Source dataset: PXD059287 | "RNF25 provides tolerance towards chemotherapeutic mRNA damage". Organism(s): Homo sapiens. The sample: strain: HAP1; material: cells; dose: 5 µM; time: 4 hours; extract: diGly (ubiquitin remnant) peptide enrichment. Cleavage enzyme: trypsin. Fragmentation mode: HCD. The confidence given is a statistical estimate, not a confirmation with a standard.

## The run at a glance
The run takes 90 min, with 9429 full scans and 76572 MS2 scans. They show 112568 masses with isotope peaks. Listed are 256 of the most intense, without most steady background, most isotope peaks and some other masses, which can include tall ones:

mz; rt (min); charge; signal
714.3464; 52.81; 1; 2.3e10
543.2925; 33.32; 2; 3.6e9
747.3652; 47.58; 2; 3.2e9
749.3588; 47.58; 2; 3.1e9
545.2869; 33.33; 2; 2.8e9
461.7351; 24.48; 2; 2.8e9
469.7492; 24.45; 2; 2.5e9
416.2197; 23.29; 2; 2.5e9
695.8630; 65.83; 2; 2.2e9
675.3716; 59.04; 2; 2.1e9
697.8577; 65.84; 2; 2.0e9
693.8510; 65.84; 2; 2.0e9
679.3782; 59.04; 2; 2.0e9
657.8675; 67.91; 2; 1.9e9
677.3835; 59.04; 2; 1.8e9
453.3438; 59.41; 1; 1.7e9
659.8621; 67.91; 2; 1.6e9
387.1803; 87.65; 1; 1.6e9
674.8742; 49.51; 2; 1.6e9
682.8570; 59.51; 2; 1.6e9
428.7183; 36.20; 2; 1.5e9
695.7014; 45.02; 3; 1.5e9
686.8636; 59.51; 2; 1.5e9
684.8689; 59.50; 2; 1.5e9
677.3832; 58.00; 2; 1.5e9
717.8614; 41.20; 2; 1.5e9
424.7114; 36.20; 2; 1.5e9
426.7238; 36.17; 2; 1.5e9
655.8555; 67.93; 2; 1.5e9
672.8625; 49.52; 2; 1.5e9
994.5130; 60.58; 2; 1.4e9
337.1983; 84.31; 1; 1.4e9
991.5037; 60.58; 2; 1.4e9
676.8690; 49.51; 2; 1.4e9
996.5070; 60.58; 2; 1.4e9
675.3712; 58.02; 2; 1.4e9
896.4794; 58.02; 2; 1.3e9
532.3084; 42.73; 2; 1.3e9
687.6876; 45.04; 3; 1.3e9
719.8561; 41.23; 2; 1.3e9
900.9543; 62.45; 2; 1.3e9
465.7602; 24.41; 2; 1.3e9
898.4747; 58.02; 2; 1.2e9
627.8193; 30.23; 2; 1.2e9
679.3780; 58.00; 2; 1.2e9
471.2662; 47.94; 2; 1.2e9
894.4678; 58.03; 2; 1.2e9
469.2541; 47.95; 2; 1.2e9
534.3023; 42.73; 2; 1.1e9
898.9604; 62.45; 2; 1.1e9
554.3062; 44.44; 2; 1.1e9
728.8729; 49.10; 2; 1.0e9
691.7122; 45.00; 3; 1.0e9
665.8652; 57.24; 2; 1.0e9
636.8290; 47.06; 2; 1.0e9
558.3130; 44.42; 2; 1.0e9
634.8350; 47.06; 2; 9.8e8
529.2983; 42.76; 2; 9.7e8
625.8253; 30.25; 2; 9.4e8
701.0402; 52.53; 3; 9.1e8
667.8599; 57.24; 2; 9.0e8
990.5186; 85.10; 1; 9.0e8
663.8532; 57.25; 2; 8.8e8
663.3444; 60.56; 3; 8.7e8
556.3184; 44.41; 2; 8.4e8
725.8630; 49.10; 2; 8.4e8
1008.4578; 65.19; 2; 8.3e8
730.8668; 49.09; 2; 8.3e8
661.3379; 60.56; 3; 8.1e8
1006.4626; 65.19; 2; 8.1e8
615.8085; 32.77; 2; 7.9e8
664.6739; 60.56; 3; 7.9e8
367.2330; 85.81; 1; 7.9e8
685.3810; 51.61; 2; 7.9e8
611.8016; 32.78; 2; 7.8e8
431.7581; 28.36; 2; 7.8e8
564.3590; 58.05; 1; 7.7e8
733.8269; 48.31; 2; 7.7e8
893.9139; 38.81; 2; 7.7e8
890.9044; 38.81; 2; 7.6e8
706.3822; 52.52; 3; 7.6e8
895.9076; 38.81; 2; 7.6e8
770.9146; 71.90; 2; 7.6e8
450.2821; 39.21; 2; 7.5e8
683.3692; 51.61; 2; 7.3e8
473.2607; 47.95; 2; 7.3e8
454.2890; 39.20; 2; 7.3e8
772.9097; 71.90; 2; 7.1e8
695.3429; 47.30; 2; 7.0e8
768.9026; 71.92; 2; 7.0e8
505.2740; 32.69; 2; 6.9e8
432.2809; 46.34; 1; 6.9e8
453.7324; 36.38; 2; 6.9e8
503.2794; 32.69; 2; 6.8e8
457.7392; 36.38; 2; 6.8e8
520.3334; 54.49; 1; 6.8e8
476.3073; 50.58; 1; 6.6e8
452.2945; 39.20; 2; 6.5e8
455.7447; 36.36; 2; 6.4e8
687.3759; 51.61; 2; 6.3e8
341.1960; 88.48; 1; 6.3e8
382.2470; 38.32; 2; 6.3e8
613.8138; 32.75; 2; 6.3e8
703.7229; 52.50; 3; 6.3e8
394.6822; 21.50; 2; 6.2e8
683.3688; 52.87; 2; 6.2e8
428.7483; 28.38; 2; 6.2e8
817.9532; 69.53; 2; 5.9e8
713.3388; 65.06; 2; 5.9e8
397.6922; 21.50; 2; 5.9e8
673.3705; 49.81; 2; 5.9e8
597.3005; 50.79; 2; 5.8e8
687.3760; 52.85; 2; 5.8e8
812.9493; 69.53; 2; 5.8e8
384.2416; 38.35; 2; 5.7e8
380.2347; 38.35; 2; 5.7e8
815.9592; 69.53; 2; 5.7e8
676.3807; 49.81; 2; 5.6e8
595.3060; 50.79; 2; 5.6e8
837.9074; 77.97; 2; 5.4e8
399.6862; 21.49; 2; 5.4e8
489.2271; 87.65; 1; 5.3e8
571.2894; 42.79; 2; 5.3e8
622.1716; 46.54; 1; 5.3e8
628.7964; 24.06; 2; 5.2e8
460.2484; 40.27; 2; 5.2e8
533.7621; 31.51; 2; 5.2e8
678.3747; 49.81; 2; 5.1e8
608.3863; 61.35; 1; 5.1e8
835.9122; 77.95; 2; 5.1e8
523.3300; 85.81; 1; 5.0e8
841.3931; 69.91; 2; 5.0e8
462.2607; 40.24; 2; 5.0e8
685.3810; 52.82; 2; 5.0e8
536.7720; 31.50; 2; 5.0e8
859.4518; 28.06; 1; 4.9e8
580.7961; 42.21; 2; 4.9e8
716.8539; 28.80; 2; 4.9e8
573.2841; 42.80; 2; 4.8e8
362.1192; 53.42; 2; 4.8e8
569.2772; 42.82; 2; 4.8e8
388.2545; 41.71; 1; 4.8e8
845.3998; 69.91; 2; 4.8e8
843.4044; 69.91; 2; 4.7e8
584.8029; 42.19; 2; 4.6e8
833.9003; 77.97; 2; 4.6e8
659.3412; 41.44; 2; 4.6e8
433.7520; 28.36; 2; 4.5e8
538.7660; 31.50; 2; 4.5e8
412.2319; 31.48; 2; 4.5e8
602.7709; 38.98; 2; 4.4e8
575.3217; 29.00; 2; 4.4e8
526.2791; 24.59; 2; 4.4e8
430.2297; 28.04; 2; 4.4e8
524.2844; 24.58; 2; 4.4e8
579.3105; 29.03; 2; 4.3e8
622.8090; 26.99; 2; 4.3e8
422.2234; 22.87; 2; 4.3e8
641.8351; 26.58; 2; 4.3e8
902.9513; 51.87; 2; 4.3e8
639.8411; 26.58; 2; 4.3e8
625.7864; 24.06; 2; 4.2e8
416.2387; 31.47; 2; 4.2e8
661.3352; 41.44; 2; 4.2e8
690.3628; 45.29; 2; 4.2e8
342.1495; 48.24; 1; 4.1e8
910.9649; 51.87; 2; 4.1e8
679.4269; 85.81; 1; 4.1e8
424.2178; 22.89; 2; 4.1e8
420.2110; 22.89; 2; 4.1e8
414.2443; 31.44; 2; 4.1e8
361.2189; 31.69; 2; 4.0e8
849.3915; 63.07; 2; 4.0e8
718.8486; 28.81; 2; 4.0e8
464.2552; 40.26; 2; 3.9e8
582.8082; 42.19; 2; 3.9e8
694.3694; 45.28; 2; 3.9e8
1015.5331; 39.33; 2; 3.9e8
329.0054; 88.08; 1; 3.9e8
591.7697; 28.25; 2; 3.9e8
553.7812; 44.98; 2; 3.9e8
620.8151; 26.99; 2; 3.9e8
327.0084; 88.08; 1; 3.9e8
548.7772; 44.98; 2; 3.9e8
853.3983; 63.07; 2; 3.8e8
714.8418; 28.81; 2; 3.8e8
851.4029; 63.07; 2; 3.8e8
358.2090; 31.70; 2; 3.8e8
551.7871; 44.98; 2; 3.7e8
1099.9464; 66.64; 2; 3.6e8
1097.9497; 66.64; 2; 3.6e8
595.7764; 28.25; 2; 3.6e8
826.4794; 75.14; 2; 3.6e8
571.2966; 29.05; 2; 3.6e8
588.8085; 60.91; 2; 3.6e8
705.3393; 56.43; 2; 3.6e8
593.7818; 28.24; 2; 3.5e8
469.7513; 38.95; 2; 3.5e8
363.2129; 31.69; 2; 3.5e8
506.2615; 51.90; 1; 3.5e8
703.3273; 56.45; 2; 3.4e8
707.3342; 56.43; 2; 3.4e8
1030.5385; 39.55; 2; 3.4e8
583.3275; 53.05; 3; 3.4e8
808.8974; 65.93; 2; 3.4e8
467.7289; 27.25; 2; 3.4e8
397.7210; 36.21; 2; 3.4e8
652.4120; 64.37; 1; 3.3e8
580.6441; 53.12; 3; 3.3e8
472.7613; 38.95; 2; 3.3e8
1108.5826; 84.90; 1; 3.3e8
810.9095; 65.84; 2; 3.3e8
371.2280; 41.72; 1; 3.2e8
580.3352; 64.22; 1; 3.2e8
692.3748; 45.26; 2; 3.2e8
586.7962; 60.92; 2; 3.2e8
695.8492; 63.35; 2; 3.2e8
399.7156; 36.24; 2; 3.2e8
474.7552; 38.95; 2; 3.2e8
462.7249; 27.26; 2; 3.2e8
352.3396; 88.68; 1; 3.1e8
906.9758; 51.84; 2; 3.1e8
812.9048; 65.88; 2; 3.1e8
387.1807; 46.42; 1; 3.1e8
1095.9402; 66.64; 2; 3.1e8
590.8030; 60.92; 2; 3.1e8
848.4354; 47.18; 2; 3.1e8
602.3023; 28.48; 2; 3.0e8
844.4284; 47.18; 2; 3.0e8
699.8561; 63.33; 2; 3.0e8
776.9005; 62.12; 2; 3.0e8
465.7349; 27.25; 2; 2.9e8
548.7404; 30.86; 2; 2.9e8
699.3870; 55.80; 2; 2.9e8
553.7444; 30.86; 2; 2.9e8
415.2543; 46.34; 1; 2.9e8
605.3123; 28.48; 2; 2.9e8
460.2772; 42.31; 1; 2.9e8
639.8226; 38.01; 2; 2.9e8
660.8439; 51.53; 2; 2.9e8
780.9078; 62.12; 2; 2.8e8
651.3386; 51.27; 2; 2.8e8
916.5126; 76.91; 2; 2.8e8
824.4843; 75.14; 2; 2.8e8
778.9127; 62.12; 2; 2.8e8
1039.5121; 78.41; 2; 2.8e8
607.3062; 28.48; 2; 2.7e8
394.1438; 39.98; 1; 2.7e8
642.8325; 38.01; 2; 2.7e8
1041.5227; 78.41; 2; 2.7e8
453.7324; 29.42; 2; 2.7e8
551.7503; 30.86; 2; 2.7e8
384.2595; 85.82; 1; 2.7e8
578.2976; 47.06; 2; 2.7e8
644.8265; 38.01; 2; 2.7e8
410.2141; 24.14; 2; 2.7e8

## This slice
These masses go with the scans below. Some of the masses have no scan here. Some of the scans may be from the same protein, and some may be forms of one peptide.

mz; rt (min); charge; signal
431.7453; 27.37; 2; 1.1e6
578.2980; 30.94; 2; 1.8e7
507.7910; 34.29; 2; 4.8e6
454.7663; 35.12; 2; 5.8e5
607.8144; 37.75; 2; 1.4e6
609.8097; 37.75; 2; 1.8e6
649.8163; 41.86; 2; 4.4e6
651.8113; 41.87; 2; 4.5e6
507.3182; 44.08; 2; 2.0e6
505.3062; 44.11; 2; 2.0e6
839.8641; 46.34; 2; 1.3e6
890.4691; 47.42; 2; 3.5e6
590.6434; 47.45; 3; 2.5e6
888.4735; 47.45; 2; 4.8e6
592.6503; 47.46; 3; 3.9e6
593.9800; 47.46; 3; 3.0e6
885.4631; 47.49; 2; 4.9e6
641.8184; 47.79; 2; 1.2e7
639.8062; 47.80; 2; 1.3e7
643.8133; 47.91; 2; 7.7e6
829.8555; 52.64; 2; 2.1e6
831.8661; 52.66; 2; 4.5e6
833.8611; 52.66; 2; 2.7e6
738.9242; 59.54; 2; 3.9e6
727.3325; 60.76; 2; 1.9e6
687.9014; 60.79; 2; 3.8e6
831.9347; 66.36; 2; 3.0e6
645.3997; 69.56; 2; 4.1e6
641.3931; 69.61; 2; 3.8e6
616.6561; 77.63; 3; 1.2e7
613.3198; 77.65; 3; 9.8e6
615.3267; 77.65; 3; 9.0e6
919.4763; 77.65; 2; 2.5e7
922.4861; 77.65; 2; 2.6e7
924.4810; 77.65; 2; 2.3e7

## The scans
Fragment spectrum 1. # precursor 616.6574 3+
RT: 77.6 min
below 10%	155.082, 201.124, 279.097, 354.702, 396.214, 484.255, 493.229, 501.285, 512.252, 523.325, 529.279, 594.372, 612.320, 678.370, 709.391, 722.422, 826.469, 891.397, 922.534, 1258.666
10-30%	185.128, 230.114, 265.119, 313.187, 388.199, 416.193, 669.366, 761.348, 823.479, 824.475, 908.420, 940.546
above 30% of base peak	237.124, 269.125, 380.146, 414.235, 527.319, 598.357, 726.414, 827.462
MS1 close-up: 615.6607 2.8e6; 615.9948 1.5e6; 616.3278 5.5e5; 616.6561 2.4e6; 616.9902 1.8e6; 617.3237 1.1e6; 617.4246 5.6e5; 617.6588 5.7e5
Sequences that fit:
1) TYDLPGNFLTQALTQR[+10.0083] | 99%
Source protein: E3 UFM1-protein ligase 1 (UFL1, O94874)
Explained peaks: 155.082 = int. PG, 185.128 = y1, 230.114 = int. TQ, 237.124 = a2, 265.119 = b2, 269.125 = int. PGN, 279.097 = int. YD, 313.187 = y2, 354.702 = y6-H2O++, 380.146 = b3, 414.235 = y3, 416.193 = int. PGNF, 493.229 = b4, 527.319 = y4, 529.279 = int. PGNFL, 598.357 = y5, 669.366 = y12-H2O++, 678.370 = y12++, 709.391 = y6-NH3, 726.414 = y6, 761.348 = b7, 827.462 = y7, 891.397 = b8-NH3, 908.420 = b8, 922.534 = y8-H2O, 940.546 = y8

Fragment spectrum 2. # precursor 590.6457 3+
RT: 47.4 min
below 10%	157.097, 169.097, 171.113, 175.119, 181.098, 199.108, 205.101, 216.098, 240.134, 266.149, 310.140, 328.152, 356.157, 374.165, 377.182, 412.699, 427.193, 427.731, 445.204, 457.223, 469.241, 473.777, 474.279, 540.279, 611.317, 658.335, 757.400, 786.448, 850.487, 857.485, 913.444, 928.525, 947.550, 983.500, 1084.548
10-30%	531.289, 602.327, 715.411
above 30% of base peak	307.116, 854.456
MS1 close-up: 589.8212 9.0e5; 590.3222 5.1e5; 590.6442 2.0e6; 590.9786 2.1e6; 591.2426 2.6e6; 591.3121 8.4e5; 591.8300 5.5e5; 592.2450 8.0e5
Sequences that fit:
1) SGASAAPAASAAAALAPSATR | 99%
Source protein: Centromere protein V (CENPV, Q7Z7K6)
Explained peaks: 175.119 = y1, 216.098 = b3, 240.134 = int. AAP, 266.149 = y5++, 356.157 = b5-H2O, 374.165 = b5, 427.193 = b6-H2O, 445.204 = b6, 469.241 = int. PAASAA, 531.289 = y5, 602.327 = y6, 715.411 = y7, 786.448 = y8, 857.485 = y9, 913.444 = b12, 928.525 = y10

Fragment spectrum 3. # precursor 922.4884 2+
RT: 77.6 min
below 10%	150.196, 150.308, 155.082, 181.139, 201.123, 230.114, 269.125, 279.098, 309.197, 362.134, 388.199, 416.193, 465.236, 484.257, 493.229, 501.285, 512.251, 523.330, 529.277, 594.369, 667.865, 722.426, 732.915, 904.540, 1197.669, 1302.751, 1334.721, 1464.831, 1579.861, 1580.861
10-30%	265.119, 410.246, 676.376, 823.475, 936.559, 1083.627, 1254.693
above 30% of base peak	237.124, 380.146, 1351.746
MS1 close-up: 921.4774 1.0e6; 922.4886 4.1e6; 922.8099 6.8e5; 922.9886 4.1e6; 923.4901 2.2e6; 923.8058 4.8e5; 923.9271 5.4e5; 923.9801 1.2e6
Relative to scan 1, the neutral mass is about 3.99 Da lighter. The peaks in common include that scan's b2, b3 and b4. Moved by the same mass: that scan's y1 to 181.139, y2 to 309.197, y3 to 410.246, y4 to 523.330, y5 to 594.369.
Sequences that fit:
1) TYDLPGNFLTQALTQR[+6.0201] | 99%
Source protein: E3 UFM1-protein ligase 1 (UFL1, O94874)
Explained peaks: 155.082 = int. PG, 181.139 = y1, 230.114 = int. TQ, 237.124 = a2, 265.119 = b2, 269.125 = int. PGN, 279.098 = int. YD, 309.197 = y2, 362.134 = b3-H2O, 380.146 = b3, 410.246 = y3, 416.193 = int. PGNF, 465.236 = a4, 493.229 = b4, 523.330 = y4, 529.277 = int. PGNFL, 594.369 = y5, 667.865 = y12-NH3++, 676.376 = y12++, 722.426 = y6, 732.915 = y13++, 823.475 = y7, 936.559 = y8, 1083.627 = y9, 1197.669 = y10, 1254.693 = y11, 1334.721 = y12-NH3, 1351.746 = y12, 1464.831 = y13, 1579.861 = y14, 1580.861 = y14 isotope

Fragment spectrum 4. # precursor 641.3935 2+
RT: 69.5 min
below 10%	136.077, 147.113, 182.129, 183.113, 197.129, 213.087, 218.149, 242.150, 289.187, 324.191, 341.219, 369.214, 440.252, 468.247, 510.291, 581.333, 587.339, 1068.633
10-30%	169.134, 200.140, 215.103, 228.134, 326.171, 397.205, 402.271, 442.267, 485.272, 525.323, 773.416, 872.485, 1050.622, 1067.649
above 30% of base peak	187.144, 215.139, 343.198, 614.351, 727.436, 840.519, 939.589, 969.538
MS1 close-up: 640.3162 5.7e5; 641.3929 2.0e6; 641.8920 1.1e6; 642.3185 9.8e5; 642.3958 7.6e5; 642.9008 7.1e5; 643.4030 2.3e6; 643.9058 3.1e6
Sequences that fit:
1) TLQVLLPDLAAK | 99%
Source protein: Serine/threonine-protein kinase ATR (ATR, Q13535)
Explained peaks: 147.113 = y1, 187.144 = a2, 197.129 = b2-H2O, 200.140 = y2-H2O, 213.087 = int. PD, 215.139 = b2, 218.149 = y2, 228.134 = int. QV, 242.150 = int. LQ, 289.187 = y3, 326.171 = b3-NH3, 341.219 = int. LQV, 343.198 = b3, 402.271 = y4, 442.267 = b4, 468.247 = int. PDLAA, 525.323 = y10-H2O++, 614.351 = y6, 727.436 = y7, 840.519 = y8, 939.589 = y9, 1050.622 = y10-NH3, 1067.649 = y10

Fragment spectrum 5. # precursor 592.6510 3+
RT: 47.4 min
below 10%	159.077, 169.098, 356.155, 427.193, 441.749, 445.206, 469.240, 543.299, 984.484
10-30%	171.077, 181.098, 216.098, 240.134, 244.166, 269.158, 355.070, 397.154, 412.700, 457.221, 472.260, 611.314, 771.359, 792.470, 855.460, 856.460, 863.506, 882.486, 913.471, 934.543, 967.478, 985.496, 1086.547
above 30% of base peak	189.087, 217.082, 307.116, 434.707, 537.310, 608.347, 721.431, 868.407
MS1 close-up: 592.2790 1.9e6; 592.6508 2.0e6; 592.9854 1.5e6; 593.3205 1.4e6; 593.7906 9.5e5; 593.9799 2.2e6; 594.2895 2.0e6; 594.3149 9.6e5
Against scan 2, this peptide measures about 6.02 Da heavier. Recurring here: that scan's b3 and b6. Shifted by that mass, divided by the ion's charge: scan 2's y5 to 537.310, y5++ to 269.158, y6 to 608.347, y7 to 721.431, y8 to 792.470.
Sequences that fit:
1) SGASAAPAASAAAALAPSATR[+6.0201] | 90%
Source protein: Centromere protein V (CENPV, Q7Z7K6)
Explained peaks: 216.098 = b3, 240.134 = int. AAP, 269.158 = y5++, 356.155 = b5-H2O, 427.193 = b6-H2O, 445.206 = b6, 469.240 = int. PAASAA, 537.310 = y5, 608.347 = y6, 721.431 = y7, 771.359 = b10, 792.470 = y8, 863.506 = y9, 934.543 = y10, 984.484 = b13

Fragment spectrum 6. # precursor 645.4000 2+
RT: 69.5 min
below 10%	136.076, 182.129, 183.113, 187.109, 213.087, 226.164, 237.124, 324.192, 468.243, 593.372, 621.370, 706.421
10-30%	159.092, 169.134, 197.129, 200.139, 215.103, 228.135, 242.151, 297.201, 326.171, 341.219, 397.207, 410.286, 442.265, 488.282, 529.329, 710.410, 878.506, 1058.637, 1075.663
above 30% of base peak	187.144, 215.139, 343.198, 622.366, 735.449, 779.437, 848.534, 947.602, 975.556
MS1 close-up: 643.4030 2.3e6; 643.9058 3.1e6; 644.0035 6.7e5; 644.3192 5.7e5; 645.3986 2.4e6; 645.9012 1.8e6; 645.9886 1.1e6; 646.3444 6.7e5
Against scan 4, this peptide measures about 8.01 Da heavier. Shared peaks include that scan's b2, b3 and b4. Moved by the same mass: scan 4's y2 to 226.164, y3 to 297.201, y4 to 410.286, y6 to 622.366, y7 to 735.449.
Sequences that fit:
1) TLQVLLPDLAAK[+8.0142] | 99%
Source protein: Serine/threonine-protein kinase ATR (ATR, Q13535)
Explained peaks: 187.144 = a2, 197.129 = b2-H2O, 200.139 = int. QV-CO, 213.087 = int. PD, 215.139 = b2, 226.164 = y2, 228.135 = int. QV, 242.151 = int. LQ, 297.201 = y3, 326.171 = b3-NH3, 341.219 = int. LQV, 343.198 = b3, 397.207 = int. PDLA, 410.286 = y4, 442.265 = b4, 468.243 = int. PDLAA, 529.329 = y10-H2O++, 622.366 = y6, 735.449 = y7, 848.534 = y8, 947.602 = y9, 1058.637 = y10-NH3, 1075.663 = y10

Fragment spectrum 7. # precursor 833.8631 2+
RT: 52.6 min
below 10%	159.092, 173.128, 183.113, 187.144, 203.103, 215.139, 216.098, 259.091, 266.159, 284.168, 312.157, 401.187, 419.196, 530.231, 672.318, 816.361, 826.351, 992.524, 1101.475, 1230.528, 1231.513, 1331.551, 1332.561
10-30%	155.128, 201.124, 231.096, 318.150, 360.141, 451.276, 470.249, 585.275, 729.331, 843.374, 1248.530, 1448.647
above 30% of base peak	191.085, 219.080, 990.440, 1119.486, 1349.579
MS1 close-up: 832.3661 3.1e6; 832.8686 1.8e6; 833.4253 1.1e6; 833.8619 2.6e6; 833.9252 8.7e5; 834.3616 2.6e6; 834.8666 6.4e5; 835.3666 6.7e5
Sequences that fit:
1) SMVTEEFNGSDWEK[+8.0142] | 99%
Source protein: Centromere protein V (CENPV, Q7Z7K6)
Explained peaks: 155.128 = y1, 159.092 = imm(W), 173.128 = int. VT-CO, 183.113 = int. VT-H2O, 191.085 = a2, 201.124 = int. VT, 203.103 = int. TE-CO, 219.080 = b2, 231.096 = int. TE, 259.091 = int. EE, 266.159 = y2-H2O, 284.168 = y2, 318.150 = b3, 360.141 = int. TEE, 401.187 = b4-H2O, 419.196 = b4, 470.249 = y3, 530.231 = b5-H2O, 585.275 = y4, 729.331 = y6, 826.351 = y7-NH3, 843.374 = y7, 990.440 = y8, 1101.475 = y9-H2O, 1119.486 = y9, 1230.528 = y10-H2O, 1231.513 = y10-NH3, 1248.530 = y10, 1332.561 = y11-NH3, 1349.579 = y11, 1448.647 = y12

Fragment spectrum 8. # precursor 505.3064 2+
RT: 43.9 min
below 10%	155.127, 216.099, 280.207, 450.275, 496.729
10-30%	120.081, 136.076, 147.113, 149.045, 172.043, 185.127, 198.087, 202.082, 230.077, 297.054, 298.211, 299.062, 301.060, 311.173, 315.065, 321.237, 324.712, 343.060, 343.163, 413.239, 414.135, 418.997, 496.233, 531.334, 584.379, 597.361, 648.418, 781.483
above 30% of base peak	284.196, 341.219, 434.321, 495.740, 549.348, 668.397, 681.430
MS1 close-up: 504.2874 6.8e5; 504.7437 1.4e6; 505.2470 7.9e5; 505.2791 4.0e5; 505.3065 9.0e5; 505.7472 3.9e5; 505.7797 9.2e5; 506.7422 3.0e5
Sequences that fit:
1) QSLPPGLAVK | 90%
Source protein: Large ribosomal subunit protein eL38 (RPL38, P63173)
Explained peaks: 147.113 = y1, 198.087 = b2-H2O, 216.099 = b2, 311.173 = b3-H2O, 341.219 = y7++, 584.379 = y6, 681.430 = y7

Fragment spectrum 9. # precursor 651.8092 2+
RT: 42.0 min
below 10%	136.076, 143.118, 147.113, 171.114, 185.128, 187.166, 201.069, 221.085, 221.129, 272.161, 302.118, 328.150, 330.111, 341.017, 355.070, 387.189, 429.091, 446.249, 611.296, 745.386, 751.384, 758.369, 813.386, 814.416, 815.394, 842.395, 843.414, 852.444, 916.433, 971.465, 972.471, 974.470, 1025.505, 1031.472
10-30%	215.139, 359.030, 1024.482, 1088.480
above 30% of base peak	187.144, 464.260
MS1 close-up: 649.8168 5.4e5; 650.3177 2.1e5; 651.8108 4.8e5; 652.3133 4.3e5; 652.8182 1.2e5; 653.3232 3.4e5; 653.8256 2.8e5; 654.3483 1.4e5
Sequences that fit:
1) TLGDTGFM[+15.9949]PPDK[+8.0142] | 99%
Source protein: Serine/threonine-protein phosphatase PGAM5, mitochondrial (PGAM5, Q96HS1)
Explained peaks: 143.118 = int. LG-CO, 171.114 = int. LG, 187.144 = a2, 215.139 = b2, 272.161 = b3, 387.189 = b4, 446.249 = y4-H2O, 464.260 = y4, 611.296 = y5, 751.384 = y7-CH4SO, 758.369 = y6, 815.394 = y7, 916.433 = y8, 1024.482 = y10-CH4SO, 1088.480 = y10

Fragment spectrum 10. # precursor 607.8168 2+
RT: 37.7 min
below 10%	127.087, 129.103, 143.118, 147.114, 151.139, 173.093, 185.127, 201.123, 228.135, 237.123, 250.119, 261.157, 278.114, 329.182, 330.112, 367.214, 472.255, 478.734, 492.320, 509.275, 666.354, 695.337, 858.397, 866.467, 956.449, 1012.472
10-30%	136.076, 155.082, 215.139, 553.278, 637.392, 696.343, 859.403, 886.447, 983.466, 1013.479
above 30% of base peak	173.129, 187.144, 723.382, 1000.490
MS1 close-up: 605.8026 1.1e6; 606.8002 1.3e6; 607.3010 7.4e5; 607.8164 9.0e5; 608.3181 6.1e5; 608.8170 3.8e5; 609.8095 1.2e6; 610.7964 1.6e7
Sequences that fit:
1) TLNYGLGESEK[+4.0251] | 99%
Source protein: Protein-lysine N-methyltransferase SMYD4 (SMYD4, Q8IYR2)
Explained peaks: 136.076 = imm(Y), 151.139 = y1, 187.144 = a2, 215.139 = b2, 228.135 = int. LN, 250.119 = int. NY-CO, 278.114 = int. NY, 329.182 = b3, 367.214 = y3, 553.278 = y5, 666.354 = y6, 723.382 = y7, 886.447 = y8, 983.466 = y9-NH3, 1000.490 = y9

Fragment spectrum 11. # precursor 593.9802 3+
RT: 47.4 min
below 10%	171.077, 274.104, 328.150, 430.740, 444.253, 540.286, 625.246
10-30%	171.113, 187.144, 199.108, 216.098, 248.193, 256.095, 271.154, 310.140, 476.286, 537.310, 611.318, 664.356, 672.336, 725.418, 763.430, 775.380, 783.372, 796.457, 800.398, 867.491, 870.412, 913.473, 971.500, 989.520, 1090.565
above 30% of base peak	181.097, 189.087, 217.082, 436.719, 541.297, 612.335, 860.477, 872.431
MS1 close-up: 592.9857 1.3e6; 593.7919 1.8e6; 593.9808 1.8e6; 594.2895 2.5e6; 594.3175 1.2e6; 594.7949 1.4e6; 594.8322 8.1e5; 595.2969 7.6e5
Compared with scan 2, this peptide measures about 10.00 Da heavier. Recurring here: scan 2's b3. Moved by the same mass, divided by the ion's charge: that scan's y5 to 541.297, y5++ to 271.154, y6 to 612.335, y7 to 725.418, y8 to 796.457.
Sequences that fit:
1) SGASAAPAASAAAALAPSATR[+10.0083] | 90%
Source protein: Centromere protein V (CENPV, Q7Z7K6)
Explained peaks: 216.098 = b3, 271.154 = y5++, 540.286 = y12-NH3++, 541.297 = y5, 612.335 = y6, 725.418 = y7, 796.457 = y8, 867.491 = y9

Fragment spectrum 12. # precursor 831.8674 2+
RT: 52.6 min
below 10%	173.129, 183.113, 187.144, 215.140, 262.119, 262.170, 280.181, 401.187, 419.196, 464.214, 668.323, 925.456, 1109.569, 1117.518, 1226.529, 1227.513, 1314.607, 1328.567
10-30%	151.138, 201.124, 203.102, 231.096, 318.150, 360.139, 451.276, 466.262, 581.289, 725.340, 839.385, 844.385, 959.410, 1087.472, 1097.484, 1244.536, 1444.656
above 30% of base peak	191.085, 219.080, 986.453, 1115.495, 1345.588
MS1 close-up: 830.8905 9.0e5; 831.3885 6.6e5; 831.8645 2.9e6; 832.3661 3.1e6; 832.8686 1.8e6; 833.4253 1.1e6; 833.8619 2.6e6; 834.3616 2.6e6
Against scan 7, the neutral mass is about 3.99 Da lighter. The peaks in common include scan 7's b2, b3 and b4. Moved by the same mass: scan 7's y1 to 151.138, y2 to 280.181, y3 to 466.262, y4 to 581.289, y6 to 725.340.
Sequences that fit:
1) SMVTEEFNGSDWEK[+4.0251] | 99%
Source protein: Centromere protein V (CENPV, Q7Z7K6)
Explained peaks: 151.138 = y1, 173.129 = int. VT-CO, 183.113 = int. VT-H2O, 191.085 = a2, 201.124 = int. VT, 203.102 = int. TE-CO, 219.080 = b2, 231.096 = int. TE, 262.119 = int. FN, 262.170 = y2-H2O, 280.181 = y2, 318.150 = b3, 360.139 = int. TEE, 401.187 = b4-H2O, 419.196 = b4, 466.262 = y3, 581.289 = y4, 668.323 = y5, 725.340 = y6, 839.385 = y7, 986.453 = y8, 1097.484 = y9-H2O, 1115.495 = y9, 1226.529 = y10-H2O, 1227.513 = y10-NH3, 1244.536 = y10, 1328.567 = y11-NH3, 1345.588 = y11, 1444.656 = y12

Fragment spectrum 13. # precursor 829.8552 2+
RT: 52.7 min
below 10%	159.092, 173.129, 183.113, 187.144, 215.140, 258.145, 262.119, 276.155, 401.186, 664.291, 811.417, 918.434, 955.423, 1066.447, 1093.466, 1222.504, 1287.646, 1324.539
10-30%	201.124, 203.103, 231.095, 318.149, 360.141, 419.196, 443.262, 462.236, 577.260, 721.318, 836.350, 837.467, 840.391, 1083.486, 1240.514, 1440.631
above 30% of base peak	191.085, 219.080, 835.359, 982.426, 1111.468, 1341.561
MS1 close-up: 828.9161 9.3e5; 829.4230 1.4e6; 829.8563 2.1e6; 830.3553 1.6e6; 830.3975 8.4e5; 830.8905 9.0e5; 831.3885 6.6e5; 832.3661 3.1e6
Compared with scan 12, this peptide measures about 4.02 Da lighter. Recurring here: scan 12's b2, b3 and b4. Shifted by that mass: that scan's y2 to 276.155, y3 to 462.236, y4 to 577.260, y5 to 664.291, y6 to 721.318.
Sequences that fit:
1) SMVTEEFNGSDWEK | 99%
Source protein: Centromere protein V (CENPV, Q7Z7K6)
Explained peaks: 159.092 = imm(W), 173.129 = int. VT-CO, 183.113 = int. VT-H2O, 191.085 = a2, 201.124 = int. VT, 219.080 = b2, 258.145 = y2-H2O, 262.119 = int. FN, 276.155 = y2, 318.149 = b3, 360.141 = int. TEE, 401.186 = b4-H2O, 419.196 = b4, 462.236 = y3, 577.260 = y4, 664.291 = y5, 721.318 = y6, 835.359 = y7, 982.426 = y8, 1093.466 = y9-H2O, 1111.468 = y9, 1222.504 = y10-H2O, 1240.514 = y10, 1324.539 = y11-NH3, 1341.561 = y11, 1440.631 = y12

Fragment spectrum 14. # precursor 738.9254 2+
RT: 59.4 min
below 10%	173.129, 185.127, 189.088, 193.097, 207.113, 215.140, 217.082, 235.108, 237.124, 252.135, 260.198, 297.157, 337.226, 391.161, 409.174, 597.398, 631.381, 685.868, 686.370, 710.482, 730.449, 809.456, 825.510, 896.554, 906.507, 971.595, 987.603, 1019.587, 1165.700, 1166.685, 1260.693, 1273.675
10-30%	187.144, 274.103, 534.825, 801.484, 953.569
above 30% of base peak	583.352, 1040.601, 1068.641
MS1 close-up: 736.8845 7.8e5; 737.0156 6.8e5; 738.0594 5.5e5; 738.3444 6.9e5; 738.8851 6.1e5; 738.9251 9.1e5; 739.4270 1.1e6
Sequences that fit:
1) [-17.0265]-QSLPPGLAVK[+114.0429]ELK | 95%
Source protein: Large ribosomal subunit protein eL38 (RPL38, P63173)
Explained peaks: 185.127 = int. LA, 252.135 = int. PPG, 260.198 = y2, 534.825 = y9++, 583.352 = y10++, 631.381 = y4, 730.449 = y5, 801.484 = y6, 896.554 = y7-H2O, 953.569 = y8-H2O, 971.595 = y8, 1068.641 = y9, 1165.700 = y10

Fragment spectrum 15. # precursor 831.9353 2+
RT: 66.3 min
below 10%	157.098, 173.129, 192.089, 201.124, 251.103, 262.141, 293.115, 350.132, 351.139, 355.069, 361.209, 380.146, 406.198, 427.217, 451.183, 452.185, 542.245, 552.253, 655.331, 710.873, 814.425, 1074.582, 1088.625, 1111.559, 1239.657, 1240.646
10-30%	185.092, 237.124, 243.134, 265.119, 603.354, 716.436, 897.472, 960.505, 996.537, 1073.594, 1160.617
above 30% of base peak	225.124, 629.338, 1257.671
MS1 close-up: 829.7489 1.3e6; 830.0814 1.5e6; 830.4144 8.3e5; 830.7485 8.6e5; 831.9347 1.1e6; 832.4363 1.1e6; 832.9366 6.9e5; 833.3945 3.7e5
Sequences that fit:
1) [+42.0106]-SLYPSLEDLK[+114.0429]VDK | 99%
Source protein: Syntenin-1 (SDCBP, O00560)
Explained peaks: 157.098 = int. PS-CO, 173.129 = int. SL-CO, 185.092 = int. PS, 201.124 = int. SL, 225.124 = b2-H2O, 243.134 = b2, 262.141 = y2, 361.209 = y3, 406.198 = b3, 427.217 = int. PSLE, 542.245 = int. PSLED, 603.354 = y4, 629.338 = y10++, 655.331 = int. PSLEDL, 710.873 = y11++, 716.436 = y5, 814.425 = y6-NH3, 960.505 = y7, 1073.594 = y8, 1160.617 = y9, 1239.657 = y10-H2O, 1240.646 = y10-NH3, 1257.671 = y10

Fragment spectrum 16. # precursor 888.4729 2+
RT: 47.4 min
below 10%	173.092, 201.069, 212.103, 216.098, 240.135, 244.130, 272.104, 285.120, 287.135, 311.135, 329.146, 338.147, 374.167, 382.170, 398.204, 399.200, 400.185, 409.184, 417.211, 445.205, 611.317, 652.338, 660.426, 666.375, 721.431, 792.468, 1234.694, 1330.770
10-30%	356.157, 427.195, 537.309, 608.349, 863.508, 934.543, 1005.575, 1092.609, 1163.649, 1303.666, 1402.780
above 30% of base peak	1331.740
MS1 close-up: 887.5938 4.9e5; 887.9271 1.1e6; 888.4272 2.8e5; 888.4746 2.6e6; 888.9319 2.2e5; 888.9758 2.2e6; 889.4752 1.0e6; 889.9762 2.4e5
Same neutral mass as scan 5, in a different charge state and at about the same time. Shared peaks include that scan's b3, b6, y5, y6, y7, y8, y9 and y10.
Sequences that fit:
1) SGASAAPAASAAAALAPSATR[+6.0201] | 99%
Source protein: Centromere protein V (CENPV, Q7Z7K6)
Explained peaks: 173.092 = int. AT, 216.098 = b3, 240.135 = int. AAP, 285.120 = b4-H2O, 287.135 = int. GASA, 356.157 = b5-H2O, 374.167 = b5, 398.204 = int. PAASA, 417.211 = a6, 427.195 = b6-H2O, 445.205 = b6, 537.309 = y5, 608.349 = y6, 666.375 = y15++, 721.431 = y7, 792.468 = y8, 863.508 = y9, 934.543 = y10, 1005.575 = y11, 1092.609 = y12, 1163.649 = y13, 1234.694 = y14, 1331.740 = y15, 1402.780 = y16

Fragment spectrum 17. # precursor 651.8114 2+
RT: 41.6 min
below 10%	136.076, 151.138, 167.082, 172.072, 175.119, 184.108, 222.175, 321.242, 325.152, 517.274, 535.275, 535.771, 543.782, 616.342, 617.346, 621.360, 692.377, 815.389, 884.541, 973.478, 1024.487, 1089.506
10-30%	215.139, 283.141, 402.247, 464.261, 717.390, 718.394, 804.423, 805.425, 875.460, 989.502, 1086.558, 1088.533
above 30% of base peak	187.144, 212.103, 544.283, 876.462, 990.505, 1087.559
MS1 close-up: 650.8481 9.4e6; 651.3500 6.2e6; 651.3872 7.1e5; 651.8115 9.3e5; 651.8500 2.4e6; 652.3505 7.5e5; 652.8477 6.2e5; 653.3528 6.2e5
Sequences that fit:
1) TLGDTGFM[+15.9949]PPDK[+8.0142] | 35%
Source protein: Serine/threonine-protein phosphatase PGAM5, mitochondrial (PGAM5, Q96HS1), if the peptide is right
Explained peaks: 187.144 = a2, 215.139 = b2, 464.261 = y4, 815.389 = y7, 1024.487 = y10-CH4SO

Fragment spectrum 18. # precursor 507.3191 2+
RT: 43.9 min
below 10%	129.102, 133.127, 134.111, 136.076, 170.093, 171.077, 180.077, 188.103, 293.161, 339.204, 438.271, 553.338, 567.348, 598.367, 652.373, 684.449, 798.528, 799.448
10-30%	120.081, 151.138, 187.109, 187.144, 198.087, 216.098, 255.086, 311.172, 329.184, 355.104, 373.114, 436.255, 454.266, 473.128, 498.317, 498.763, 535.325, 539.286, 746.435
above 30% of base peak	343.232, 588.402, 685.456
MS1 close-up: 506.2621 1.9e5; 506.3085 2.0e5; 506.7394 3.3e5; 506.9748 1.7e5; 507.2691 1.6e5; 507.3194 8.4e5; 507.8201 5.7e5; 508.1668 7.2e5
Compared with scan 8, the neutral mass is about 4.03 Da heavier. Recurring here: that scan's b2. Shifted by that mass, divided by the ion's charge: that scan's y1 to 151.138, y6 to 588.402, y7 to 685.456, y7++ to 343.232.
Sequences that fit:
1) QSLPPGLAVK[+4.0251] | 80%
Source protein: Large ribosomal subunit protein eL38 (RPL38, P63173), if the peptide is right
Explained peaks: 133.127 = y1-H2O, 134.111 = y1-NH3, 151.138 = y1, 188.103 = a2, 198.087 = b2-H2O, 216.098 = b2, 311.172 = b3-H2O, 329.184 = b3, 339.204 = int. PGLA, 343.232 = y7++, 436.255 = int. PPGLA, 438.271 = int. PGLAV, 498.317 = precursor-H2O++, 535.325 = int. PPGLAV, 588.402 = y6, 685.456 = y7

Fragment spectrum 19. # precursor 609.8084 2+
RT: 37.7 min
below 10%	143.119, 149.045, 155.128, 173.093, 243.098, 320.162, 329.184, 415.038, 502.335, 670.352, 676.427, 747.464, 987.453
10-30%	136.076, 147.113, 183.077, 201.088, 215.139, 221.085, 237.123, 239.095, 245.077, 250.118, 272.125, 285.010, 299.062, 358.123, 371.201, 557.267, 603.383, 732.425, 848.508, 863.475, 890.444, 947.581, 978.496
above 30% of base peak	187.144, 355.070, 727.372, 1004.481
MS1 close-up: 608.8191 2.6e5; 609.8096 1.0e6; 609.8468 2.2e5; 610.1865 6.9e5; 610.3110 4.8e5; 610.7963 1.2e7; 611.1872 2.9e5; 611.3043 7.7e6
Relative to scan 10, the neutral mass is about 3.98 Da heavier. Shared peaks include that scan's b2 and b3. Shifted by that mass: that scan's y1 to 155.128, y3 to 371.201, y5 to 557.267, y6 to 670.352, y7 to 727.372.
Sequences that fit:
1) TLNYGLGESEK[+8.0142] | 99%
Source protein: Protein-lysine N-methyltransferase SMYD4 (SMYD4, Q8IYR2)
Explained peaks: 136.076 = imm(Y), 155.128 = y1, 187.144 = a2, 215.139 = b2, 329.184 = b3, 371.201 = y3, 557.267 = y5, 670.352 = y6, 727.372 = y7, 890.444 = y8, 987.453 = y9-NH3, 1004.481 = y9

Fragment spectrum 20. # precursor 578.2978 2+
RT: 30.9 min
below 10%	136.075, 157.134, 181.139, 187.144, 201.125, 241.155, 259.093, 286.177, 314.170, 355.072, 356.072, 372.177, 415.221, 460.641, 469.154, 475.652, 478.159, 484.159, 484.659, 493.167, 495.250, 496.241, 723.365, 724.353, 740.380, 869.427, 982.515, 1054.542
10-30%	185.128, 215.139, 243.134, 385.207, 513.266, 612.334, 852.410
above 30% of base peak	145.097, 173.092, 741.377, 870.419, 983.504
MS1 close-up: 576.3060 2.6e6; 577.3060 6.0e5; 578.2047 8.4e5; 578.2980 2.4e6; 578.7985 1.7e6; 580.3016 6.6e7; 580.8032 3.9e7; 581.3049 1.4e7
Sequences that fit:
1) TAIEEVQAER[+10.0083] | 99%
Source protein: Prolyl 3-hydroxylase 1 (P3H1, Q32P28)
Explained peaks: 145.097 = a2, 173.092 = b2, 185.128 = y1, 215.139 = int. IE-CO, 243.134 = int. IE, 259.093 = int. EE, 286.177 = b3, 314.170 = y2, 372.177 = int. IEE, 385.207 = y3, 415.221 = b4, 496.241 = y4-NH3, 513.266 = y4, 612.334 = y5, 723.365 = y6-H2O, 724.353 = y6-NH3, 741.377 = y6, 852.410 = y7-H2O, 870.419 = y7, 983.504 = y8, 1054.542 = y9

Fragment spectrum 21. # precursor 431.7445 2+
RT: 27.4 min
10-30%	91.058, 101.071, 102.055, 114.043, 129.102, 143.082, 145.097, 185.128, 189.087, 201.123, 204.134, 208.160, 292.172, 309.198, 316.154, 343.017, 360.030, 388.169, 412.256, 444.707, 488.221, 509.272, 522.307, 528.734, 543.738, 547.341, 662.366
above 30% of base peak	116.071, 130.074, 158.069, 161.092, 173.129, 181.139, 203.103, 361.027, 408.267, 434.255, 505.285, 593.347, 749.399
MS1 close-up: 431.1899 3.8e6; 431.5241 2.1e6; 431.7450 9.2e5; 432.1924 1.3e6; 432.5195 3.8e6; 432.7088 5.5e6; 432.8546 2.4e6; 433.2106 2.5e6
Sequences that fit:
1) LSDIPEGK[+4.0251] | 99%
Source protein: Putative cytochrome b-c1 complex subunit Rieske-like protein 1 (UQCRFS1P1, P0C7P4) (or a close relative)
Explained peaks: 102.055 = imm(E), 173.129 = a2, 201.123 = b2, 208.160 = y2, 316.154 = b3, 434.255 = y4, 547.341 = y5, 662.366 = y6, 749.399 = y7

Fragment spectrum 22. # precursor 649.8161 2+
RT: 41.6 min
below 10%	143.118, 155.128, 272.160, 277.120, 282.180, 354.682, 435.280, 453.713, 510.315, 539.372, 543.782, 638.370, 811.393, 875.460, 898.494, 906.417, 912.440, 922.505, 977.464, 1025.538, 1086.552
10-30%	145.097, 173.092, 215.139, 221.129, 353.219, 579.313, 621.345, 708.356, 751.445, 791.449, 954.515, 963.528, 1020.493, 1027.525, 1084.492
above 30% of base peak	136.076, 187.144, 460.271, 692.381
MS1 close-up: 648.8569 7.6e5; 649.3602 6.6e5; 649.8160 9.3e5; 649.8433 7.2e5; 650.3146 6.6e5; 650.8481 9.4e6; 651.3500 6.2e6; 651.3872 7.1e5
Compared with scan 9, this peptide measures about 3.99 Da lighter. Shared peaks include scan 9's b2 and b3. Shifted by that mass: scan 9's y4 to 460.271, y7 to 811.393, y8 to 912.440, y10 to 1084.492.
Sequences that fit:
1) TLGDTGFM[+15.9949]PPDK[+4.0251] | 80%
Source protein: Serine/threonine-protein phosphatase PGAM5, mitochondrial (PGAM5, Q96HS1), if the peptide is right
Explained peaks: 187.144 = a2, 215.139 = b2, 272.160 = b3, 460.271 = y4, 811.393 = y7, 912.440 = y8, 1020.493 = y10-CH4SO, 1084.492 = y10

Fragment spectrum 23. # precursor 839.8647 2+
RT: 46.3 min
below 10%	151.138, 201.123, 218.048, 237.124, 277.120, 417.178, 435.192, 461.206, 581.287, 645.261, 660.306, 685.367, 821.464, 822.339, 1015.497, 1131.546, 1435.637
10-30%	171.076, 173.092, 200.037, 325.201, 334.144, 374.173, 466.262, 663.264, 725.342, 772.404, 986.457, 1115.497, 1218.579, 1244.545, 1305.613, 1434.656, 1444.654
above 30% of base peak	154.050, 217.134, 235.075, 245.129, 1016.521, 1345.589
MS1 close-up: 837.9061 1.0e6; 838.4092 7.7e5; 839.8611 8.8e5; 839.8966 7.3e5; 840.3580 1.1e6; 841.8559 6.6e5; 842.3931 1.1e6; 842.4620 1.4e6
Relative to scan 12, this peptide measures about 15.99 Da heavier. The peaks in common include scan 12's y3, y4, y6, y8, y9, y10, y11 and y12. Moved by the same mass: that scan's b2 to 235.075, b3 to 334.144, b4 to 435.192.
Sequences that fit:
1) SM[+15.9949]VTEEFNGSDWEK[+4.0251] | 99%
Source protein: Centromere protein V (CENPV, Q7Z7K6)
Explained peaks: 151.138 = y1, 171.076 = b2-CH4SO, 201.123 = int. VT, 235.075 = b2, 277.120 = int. EF, 334.144 = b3, 417.178 = b4-H2O, 435.192 = b4, 466.262 = y3, 581.287 = y4, 725.342 = y6, 822.339 = b7-H2O, 986.457 = y8, 1115.497 = y9, 1244.545 = y10, 1345.589 = y11, 1444.654 = y12

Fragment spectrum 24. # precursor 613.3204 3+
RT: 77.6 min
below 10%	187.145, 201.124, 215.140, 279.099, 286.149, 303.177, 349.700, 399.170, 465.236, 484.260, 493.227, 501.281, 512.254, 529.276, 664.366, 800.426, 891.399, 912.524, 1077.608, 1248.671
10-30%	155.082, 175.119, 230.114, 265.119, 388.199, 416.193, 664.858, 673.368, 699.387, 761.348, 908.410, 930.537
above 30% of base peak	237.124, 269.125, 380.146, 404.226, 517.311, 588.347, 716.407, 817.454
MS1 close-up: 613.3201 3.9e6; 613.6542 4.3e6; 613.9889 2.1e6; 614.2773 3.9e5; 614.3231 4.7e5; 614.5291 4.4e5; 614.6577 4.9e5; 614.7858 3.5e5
Compared with scan 3, this peptide measures about 6.02 Da lighter. Recurring here: that scan's b2, b3 and b4. Shifted by that mass: that scan's y1 to 175.119, y2 to 303.177, y3 to 404.226, y4 to 517.311, y5 to 588.347.
Sequences that fit:
1) TYDLPGNFLTQALTQR | 99%
Source protein: E3 UFM1-protein ligase 1 (UFL1, O94874)
Explained peaks: 155.082 = int. PG, 175.119 = y1, 187.145 = int. LT-CO, 215.140 = int. LT, 230.114 = int. TQ, 237.124 = a2, 265.119 = b2, 269.125 = int. PGN, 279.099 = int. YD, 286.149 = y2-NH3, 303.177 = y2, 349.700 = y6-H2O++, 380.146 = b3, 404.226 = y3, 416.193 = int. PGNF, 465.236 = a4, 493.227 = b4, 517.311 = y4, 529.276 = int. PGNFL, 588.347 = y5, 664.366 = y12-H2O++, 664.858 = y12-NH3++, 673.368 = y12++, 716.407 = y6, 761.348 = b7, 800.426 = y7-NH3, 817.454 = y7, 908.410 = b8, 912.524 = y8-H2O, 930.537 = y8, 1077.608 = y9, 1248.671 = y11

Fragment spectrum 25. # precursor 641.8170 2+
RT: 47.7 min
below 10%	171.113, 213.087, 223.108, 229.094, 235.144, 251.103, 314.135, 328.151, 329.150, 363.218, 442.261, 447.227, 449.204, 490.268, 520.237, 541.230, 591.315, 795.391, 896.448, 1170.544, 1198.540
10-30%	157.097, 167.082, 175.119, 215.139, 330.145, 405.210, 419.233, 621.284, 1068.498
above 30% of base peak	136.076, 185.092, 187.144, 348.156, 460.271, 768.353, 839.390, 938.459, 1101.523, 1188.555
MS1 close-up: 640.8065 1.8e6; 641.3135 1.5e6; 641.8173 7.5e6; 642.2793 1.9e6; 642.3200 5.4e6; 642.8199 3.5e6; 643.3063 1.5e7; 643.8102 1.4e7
Against scan 9, the neutral mass is about 19.98 Da lighter. Shared peaks include scan 9's b2. Shifted by that mass: that scan's y5 to 591.315, y8 to 896.448, y10 to 1068.498.
Sequences that fit:
1) TLGDTGFMPPDK[+4.0251] | 90%
Source protein: Serine/threonine-protein phosphatase PGAM5, mitochondrial (PGAM5, Q96HS1)
Explained peaks: 187.144 = a2, 215.139 = b2, 363.218 = y3, 442.261 = y4-H2O, 460.271 = y4, 591.315 = y5, 896.448 = y8, 1068.498 = y10

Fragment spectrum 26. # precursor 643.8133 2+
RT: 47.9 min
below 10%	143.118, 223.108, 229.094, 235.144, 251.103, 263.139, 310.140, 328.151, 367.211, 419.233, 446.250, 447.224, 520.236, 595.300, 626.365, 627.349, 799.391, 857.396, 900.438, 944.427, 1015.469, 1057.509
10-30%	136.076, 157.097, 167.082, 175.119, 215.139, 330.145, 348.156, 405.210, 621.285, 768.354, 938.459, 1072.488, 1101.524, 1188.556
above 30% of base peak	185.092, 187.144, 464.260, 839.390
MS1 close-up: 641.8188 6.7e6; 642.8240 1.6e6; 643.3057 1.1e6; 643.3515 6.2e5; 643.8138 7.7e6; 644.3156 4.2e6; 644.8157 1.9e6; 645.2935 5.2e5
Relative to scan 9, the neutral mass is about 15.99 Da lighter. The peaks in common include scan 9's b2 and y4. Moved by the same mass: that scan's y5 to 595.300, y7 to 799.391, y8 to 900.438, y10 to 1072.488.
Sequences that fit:
1) TLGDTGFMPPDK[+8.0142] | 99%
Source protein: Serine/threonine-protein phosphatase PGAM5, mitochondrial (PGAM5, Q96HS1)
Explained peaks: 187.144 = a2, 215.139 = b2, 310.140 = int. PPD, 367.211 = y3, 446.250 = y4-H2O, 464.260 = y4, 595.300 = y5, 799.391 = y7, 900.438 = y8, 1015.469 = y9, 1072.488 = y10

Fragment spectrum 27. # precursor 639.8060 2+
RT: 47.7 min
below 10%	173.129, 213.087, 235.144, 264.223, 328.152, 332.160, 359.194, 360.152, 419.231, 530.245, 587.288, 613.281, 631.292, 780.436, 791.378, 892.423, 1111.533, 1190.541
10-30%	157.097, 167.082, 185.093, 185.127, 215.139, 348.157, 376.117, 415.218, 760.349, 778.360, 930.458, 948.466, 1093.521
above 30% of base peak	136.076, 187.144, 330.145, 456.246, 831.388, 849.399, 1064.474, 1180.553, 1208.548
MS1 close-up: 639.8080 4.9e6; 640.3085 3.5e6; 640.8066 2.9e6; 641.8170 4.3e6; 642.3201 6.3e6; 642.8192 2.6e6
Relative to scan 25, the neutral mass is about 4.02 Da lighter. The peaks in common include that scan's b2. Moved by the same mass: scan 25's y3 to 359.194, y4 to 456.246, y5 to 587.288, y8 to 892.423, y10 to 1064.474.
Sequences that fit:
1) TLGDTGFMPPDK | 99%
Source protein: Serine/threonine-protein phosphatase PGAM5, mitochondrial (PGAM5, Q96HS1)
Explained peaks: 187.144 = a2, 215.139 = b2, 359.194 = y3, 456.246 = y4, 587.288 = y5, 631.292 = precursor-NH3++, 791.378 = y7, 892.423 = y8, 1064.474 = y10

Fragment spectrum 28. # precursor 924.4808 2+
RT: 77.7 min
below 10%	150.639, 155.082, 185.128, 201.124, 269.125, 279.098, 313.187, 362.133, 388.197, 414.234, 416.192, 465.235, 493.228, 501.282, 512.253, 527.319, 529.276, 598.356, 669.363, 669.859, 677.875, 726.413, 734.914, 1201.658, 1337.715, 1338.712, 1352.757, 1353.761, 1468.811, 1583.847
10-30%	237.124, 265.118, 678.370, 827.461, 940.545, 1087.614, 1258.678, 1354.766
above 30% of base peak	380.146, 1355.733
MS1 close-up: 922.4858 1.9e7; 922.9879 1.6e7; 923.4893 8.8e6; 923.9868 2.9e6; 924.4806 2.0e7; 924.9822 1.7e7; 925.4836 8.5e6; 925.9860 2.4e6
Same neutral mass as scan 1, in a different charge state and at about the same time. Shared peaks include scan 1's y2, y3, y4, y5, y6, y7, y8 and y12++.
Sequences that fit:
1) TYDLPGNFLTQALTQR[+10.0083] | 99%
Source protein: E3 UFM1-protein ligase 1 (UFL1, O94874)
Explained peaks: 155.082 = int. PG, 185.128 = y1, 237.124 = a2, 265.118 = b2, 269.125 = int. PGN, 279.098 = int. YD, 313.187 = y2, 362.133 = b3-H2O, 380.146 = b3, 414.234 = y3, 416.192 = int. PGNF, 465.235 = a4, 493.228 = b4, 527.319 = y4, 529.276 = int. PGNFL, 598.356 = y5, 669.363 = y12-H2O++, 669.859 = y12-NH3++, 678.370 = y12++, 726.413 = y6, 734.914 = y13++, 827.461 = y7, 940.545 = y8, 1087.614 = y9, 1201.658 = y10, 1258.678 = y11, 1337.715 = y12-H2O, 1338.712 = y12-NH3, 1355.733 = y12, 1468.811 = y13, 1583.847 = y14

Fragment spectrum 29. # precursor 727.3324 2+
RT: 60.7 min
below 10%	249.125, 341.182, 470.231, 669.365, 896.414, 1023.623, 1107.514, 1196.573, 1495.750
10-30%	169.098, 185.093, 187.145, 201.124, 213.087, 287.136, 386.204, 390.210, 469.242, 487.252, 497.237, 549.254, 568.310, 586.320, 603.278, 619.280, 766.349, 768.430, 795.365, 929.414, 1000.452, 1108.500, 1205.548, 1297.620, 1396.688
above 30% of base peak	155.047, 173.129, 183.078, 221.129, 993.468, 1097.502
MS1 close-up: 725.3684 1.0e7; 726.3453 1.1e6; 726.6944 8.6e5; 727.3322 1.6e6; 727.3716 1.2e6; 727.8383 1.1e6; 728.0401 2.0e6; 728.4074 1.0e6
Sequences that fit:
1) TFPDPTSWYSSR[+10.0083] | 85%
Source protein: Serine/threonine-protein kinase ATR (ATR, Q13535)
Explained peaks: 221.129 = a2, 249.125 = b2, 341.182 = y3-H2O, 497.237 = y8++, 603.278 = y10++, 795.365 = y6, 896.414 = y7, 993.468 = y8, 1108.500 = y9, 1205.548 = y10

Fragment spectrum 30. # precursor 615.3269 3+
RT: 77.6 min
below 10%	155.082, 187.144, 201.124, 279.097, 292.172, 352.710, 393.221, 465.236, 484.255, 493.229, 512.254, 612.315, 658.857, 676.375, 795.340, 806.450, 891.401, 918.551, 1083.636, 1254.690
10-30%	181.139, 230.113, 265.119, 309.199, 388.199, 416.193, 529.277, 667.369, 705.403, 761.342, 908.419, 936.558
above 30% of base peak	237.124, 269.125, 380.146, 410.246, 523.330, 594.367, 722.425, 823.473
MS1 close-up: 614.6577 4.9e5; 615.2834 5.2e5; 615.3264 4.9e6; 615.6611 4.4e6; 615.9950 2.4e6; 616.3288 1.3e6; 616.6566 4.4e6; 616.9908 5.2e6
The same neutral mass as scan 3, at another charge and at about the same time. Recurring here: that scan's y4, y5, y6, y7, y8, y9, y11 and y12++.
Sequences that fit:
1) TYDLPGNFLTQALTQR[+6.0201] | 99%
Source protein: E3 UFM1-protein ligase 1 (UFL1, O94874)
Explained peaks: 155.082 = int. PG, 181.139 = y1, 230.113 = int. TQ, 237.124 = a2, 265.119 = b2, 269.125 = int. PGN, 279.097 = int. YD, 292.172 = y2-NH3, 309.199 = y2, 352.710 = y6-H2O++, 380.146 = b3, 393.221 = y3-NH3, 410.246 = y3, 416.193 = int. PGNF, 465.236 = a4, 493.229 = b4, 523.330 = y4, 529.277 = int. PGNFL, 594.367 = y5, 667.369 = y12-H2O++, 676.375 = y12++, 705.403 = y6-NH3, 722.425 = y6, 761.342 = b7, 806.450 = y7-NH3, 823.473 = y7, 908.419 = b8, 918.551 = y8-H2O, 936.558 = y8, 1083.636 = y9, 1254.690 = y11

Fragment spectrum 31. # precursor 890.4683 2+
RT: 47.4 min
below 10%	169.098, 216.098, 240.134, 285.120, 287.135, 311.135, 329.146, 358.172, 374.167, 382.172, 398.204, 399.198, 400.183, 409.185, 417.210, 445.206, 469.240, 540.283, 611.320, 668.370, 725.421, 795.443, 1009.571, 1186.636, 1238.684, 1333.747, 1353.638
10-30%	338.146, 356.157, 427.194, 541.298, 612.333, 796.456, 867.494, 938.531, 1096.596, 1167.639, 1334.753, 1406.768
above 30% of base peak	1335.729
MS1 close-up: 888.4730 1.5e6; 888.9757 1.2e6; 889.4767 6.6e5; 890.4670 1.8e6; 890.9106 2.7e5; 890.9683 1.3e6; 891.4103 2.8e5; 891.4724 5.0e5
The same neutral mass as scan 11, in a different charge state and at about the same time. Recurring here: that scan's b3, y5, y6, y7, y8 and y9.
Sequences that fit:
1) SGASAAPAASAAAALAPSATR[+10.0083] | 99%
Source protein: Centromere protein V (CENPV, Q7Z7K6)
Explained peaks: 169.098 = int. AP, 216.098 = b3, 240.134 = int. AAP, 285.120 = b4-H2O, 287.135 = int. GASA, 356.157 = b5-H2O, 374.167 = b5, 398.204 = int. PAASA, 417.210 = a6, 427.194 = b6-H2O, 445.206 = b6, 469.240 = int. PAASAA, 541.298 = y5, 612.333 = y6, 668.370 = y15++, 725.421 = y7, 796.456 = y8, 867.494 = y9, 938.531 = y10, 1009.571 = y11, 1096.596 = y12, 1167.639 = y13, 1238.684 = y14, 1335.729 = y15, 1406.768 = y16

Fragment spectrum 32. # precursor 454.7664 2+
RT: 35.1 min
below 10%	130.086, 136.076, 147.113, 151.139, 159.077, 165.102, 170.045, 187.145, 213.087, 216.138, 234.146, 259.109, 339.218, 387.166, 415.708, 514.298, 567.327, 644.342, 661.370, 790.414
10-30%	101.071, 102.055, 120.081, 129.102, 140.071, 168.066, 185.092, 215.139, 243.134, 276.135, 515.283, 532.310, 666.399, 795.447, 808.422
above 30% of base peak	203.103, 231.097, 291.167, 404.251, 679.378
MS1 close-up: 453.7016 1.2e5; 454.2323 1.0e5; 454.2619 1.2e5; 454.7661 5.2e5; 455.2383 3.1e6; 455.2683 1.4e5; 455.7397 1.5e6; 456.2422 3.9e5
Sequences that fit:
1) LEVLDSTK[+4.0251] | 80%
Source protein: Putative cytochrome b-c1 complex subunit Rieske-like protein 1 (UQCRFS1P1, P0C7P4) (or a close relative), if the peptide is right
Explained peaks: 102.055 = imm(E), 151.139 = y1, 215.139 = a2, 243.134 = b2, 339.218 = y3, 567.327 = y5, 666.399 = y6, 795.447 = y7

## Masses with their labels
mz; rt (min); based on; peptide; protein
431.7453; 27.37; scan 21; LSDIPEGK[+4.0251]; UQCRFS1P1 (or a close relative)
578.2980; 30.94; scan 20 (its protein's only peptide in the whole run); TAIEEVQAER[+10.0083]; P3H1 (rests on one peptide)
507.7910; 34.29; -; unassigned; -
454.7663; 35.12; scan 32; LEVLDSTK[+4.0251] (uncertain); UQCRFS1P1 (or a close relative), if the peptide is right
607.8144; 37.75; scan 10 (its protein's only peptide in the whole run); TLNYGLGESEK[+4.0251]; SMYD4 (rests on one peptide)
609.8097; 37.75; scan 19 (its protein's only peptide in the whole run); TLNYGLGESEK[+8.0142]; SMYD4 (rests on one peptide)
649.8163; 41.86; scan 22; TLGDTGFM[+15.9949]PPDK[+4.0251] (uncertain); PGAM5, if the peptide is right
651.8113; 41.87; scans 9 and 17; TLGDTGFM[+15.9949]PPDK[+8.0142]; PGAM5
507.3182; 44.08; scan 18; QSLPPGLAVK[+4.0251] (uncertain); RPL38, if the peptide is right
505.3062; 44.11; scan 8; QSLPPGLAVK; RPL38
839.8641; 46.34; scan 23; SM[+15.9949]VTEEFNGSDWEK[+4.0251]; CENPV
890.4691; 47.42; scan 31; SGASAAPAASAAAALAPSATR[+10.0083]; CENPV
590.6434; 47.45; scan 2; SGASAAPAASAAAALAPSATR; CENPV
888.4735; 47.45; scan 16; SGASAAPAASAAAALAPSATR[+6.0201]; CENPV
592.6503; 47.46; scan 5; SGASAAPAASAAAALAPSATR[+6.0201]; CENPV
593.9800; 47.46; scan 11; SGASAAPAASAAAALAPSATR[+10.0083]; CENPV
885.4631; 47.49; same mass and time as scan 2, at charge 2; SGASAAPAASAAAALAPSATR; CENPV
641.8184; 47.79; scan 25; TLGDTGFMPPDK[+4.0251]; PGAM5
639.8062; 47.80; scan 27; TLGDTGFMPPDK; PGAM5
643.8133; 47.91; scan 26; TLGDTGFMPPDK[+8.0142]; PGAM5
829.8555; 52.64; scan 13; SMVTEEFNGSDWEK; CENPV
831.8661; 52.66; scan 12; SMVTEEFNGSDWEK[+4.0251]; CENPV
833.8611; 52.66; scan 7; SMVTEEFNGSDWEK[+8.0142]; CENPV
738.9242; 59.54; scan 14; [-17.0265]-QSLPPGLAVK[+114.0429]ELK; RPL38
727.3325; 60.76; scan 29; TFPDPTSWYSSR[+10.0083]; ATR
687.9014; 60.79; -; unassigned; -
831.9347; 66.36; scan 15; [+42.0106]-SLYPSLEDLK[+114.0429]VDK; SDCBP
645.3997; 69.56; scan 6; TLQVLLPDLAAK[+8.0142]; ATR
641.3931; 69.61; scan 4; TLQVLLPDLAAK; ATR
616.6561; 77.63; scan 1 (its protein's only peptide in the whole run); TYDLPGNFLTQALTQR[+10.0083]; UFL1 (rests on one peptide)
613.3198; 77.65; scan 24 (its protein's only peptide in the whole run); TYDLPGNFLTQALTQR; UFL1 (rests on one peptide)
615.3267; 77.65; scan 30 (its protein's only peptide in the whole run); TYDLPGNFLTQALTQR[+6.0201]; UFL1 (rests on one peptide)
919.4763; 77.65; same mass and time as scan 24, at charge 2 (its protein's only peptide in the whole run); TYDLPGNFLTQALTQR; UFL1 (rests on one peptide)
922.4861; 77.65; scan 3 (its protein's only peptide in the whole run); TYDLPGNFLTQALTQR[+6.0201]; UFL1 (rests on one peptide)
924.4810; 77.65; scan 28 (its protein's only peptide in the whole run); TYDLPGNFLTQALTQR[+10.0083]; UFL1 (rests on one peptide)

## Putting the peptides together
- Scans 2, 5, 7, 11, 12, 13, 16, 23 and 31: 2 peptides of Centromere protein V (CENPV, Q7Z7K6). These scans cover residues 21-41 and 248-261 of its 275 residues.
- Scans 4, 6 and 29: 2 peptides of Serine/threonine-protein kinase ATR (ATR, Q13535). These scans cover residues 994-1005 and 2443-2454 of its 2644 residues.
- Scans 8 and 14: 2 peptides of Large ribosomal subunit protein eL38 (RPL38, P63173). These scans cover residues 58-70 of its 70 residues. Scan 18 may belong here too.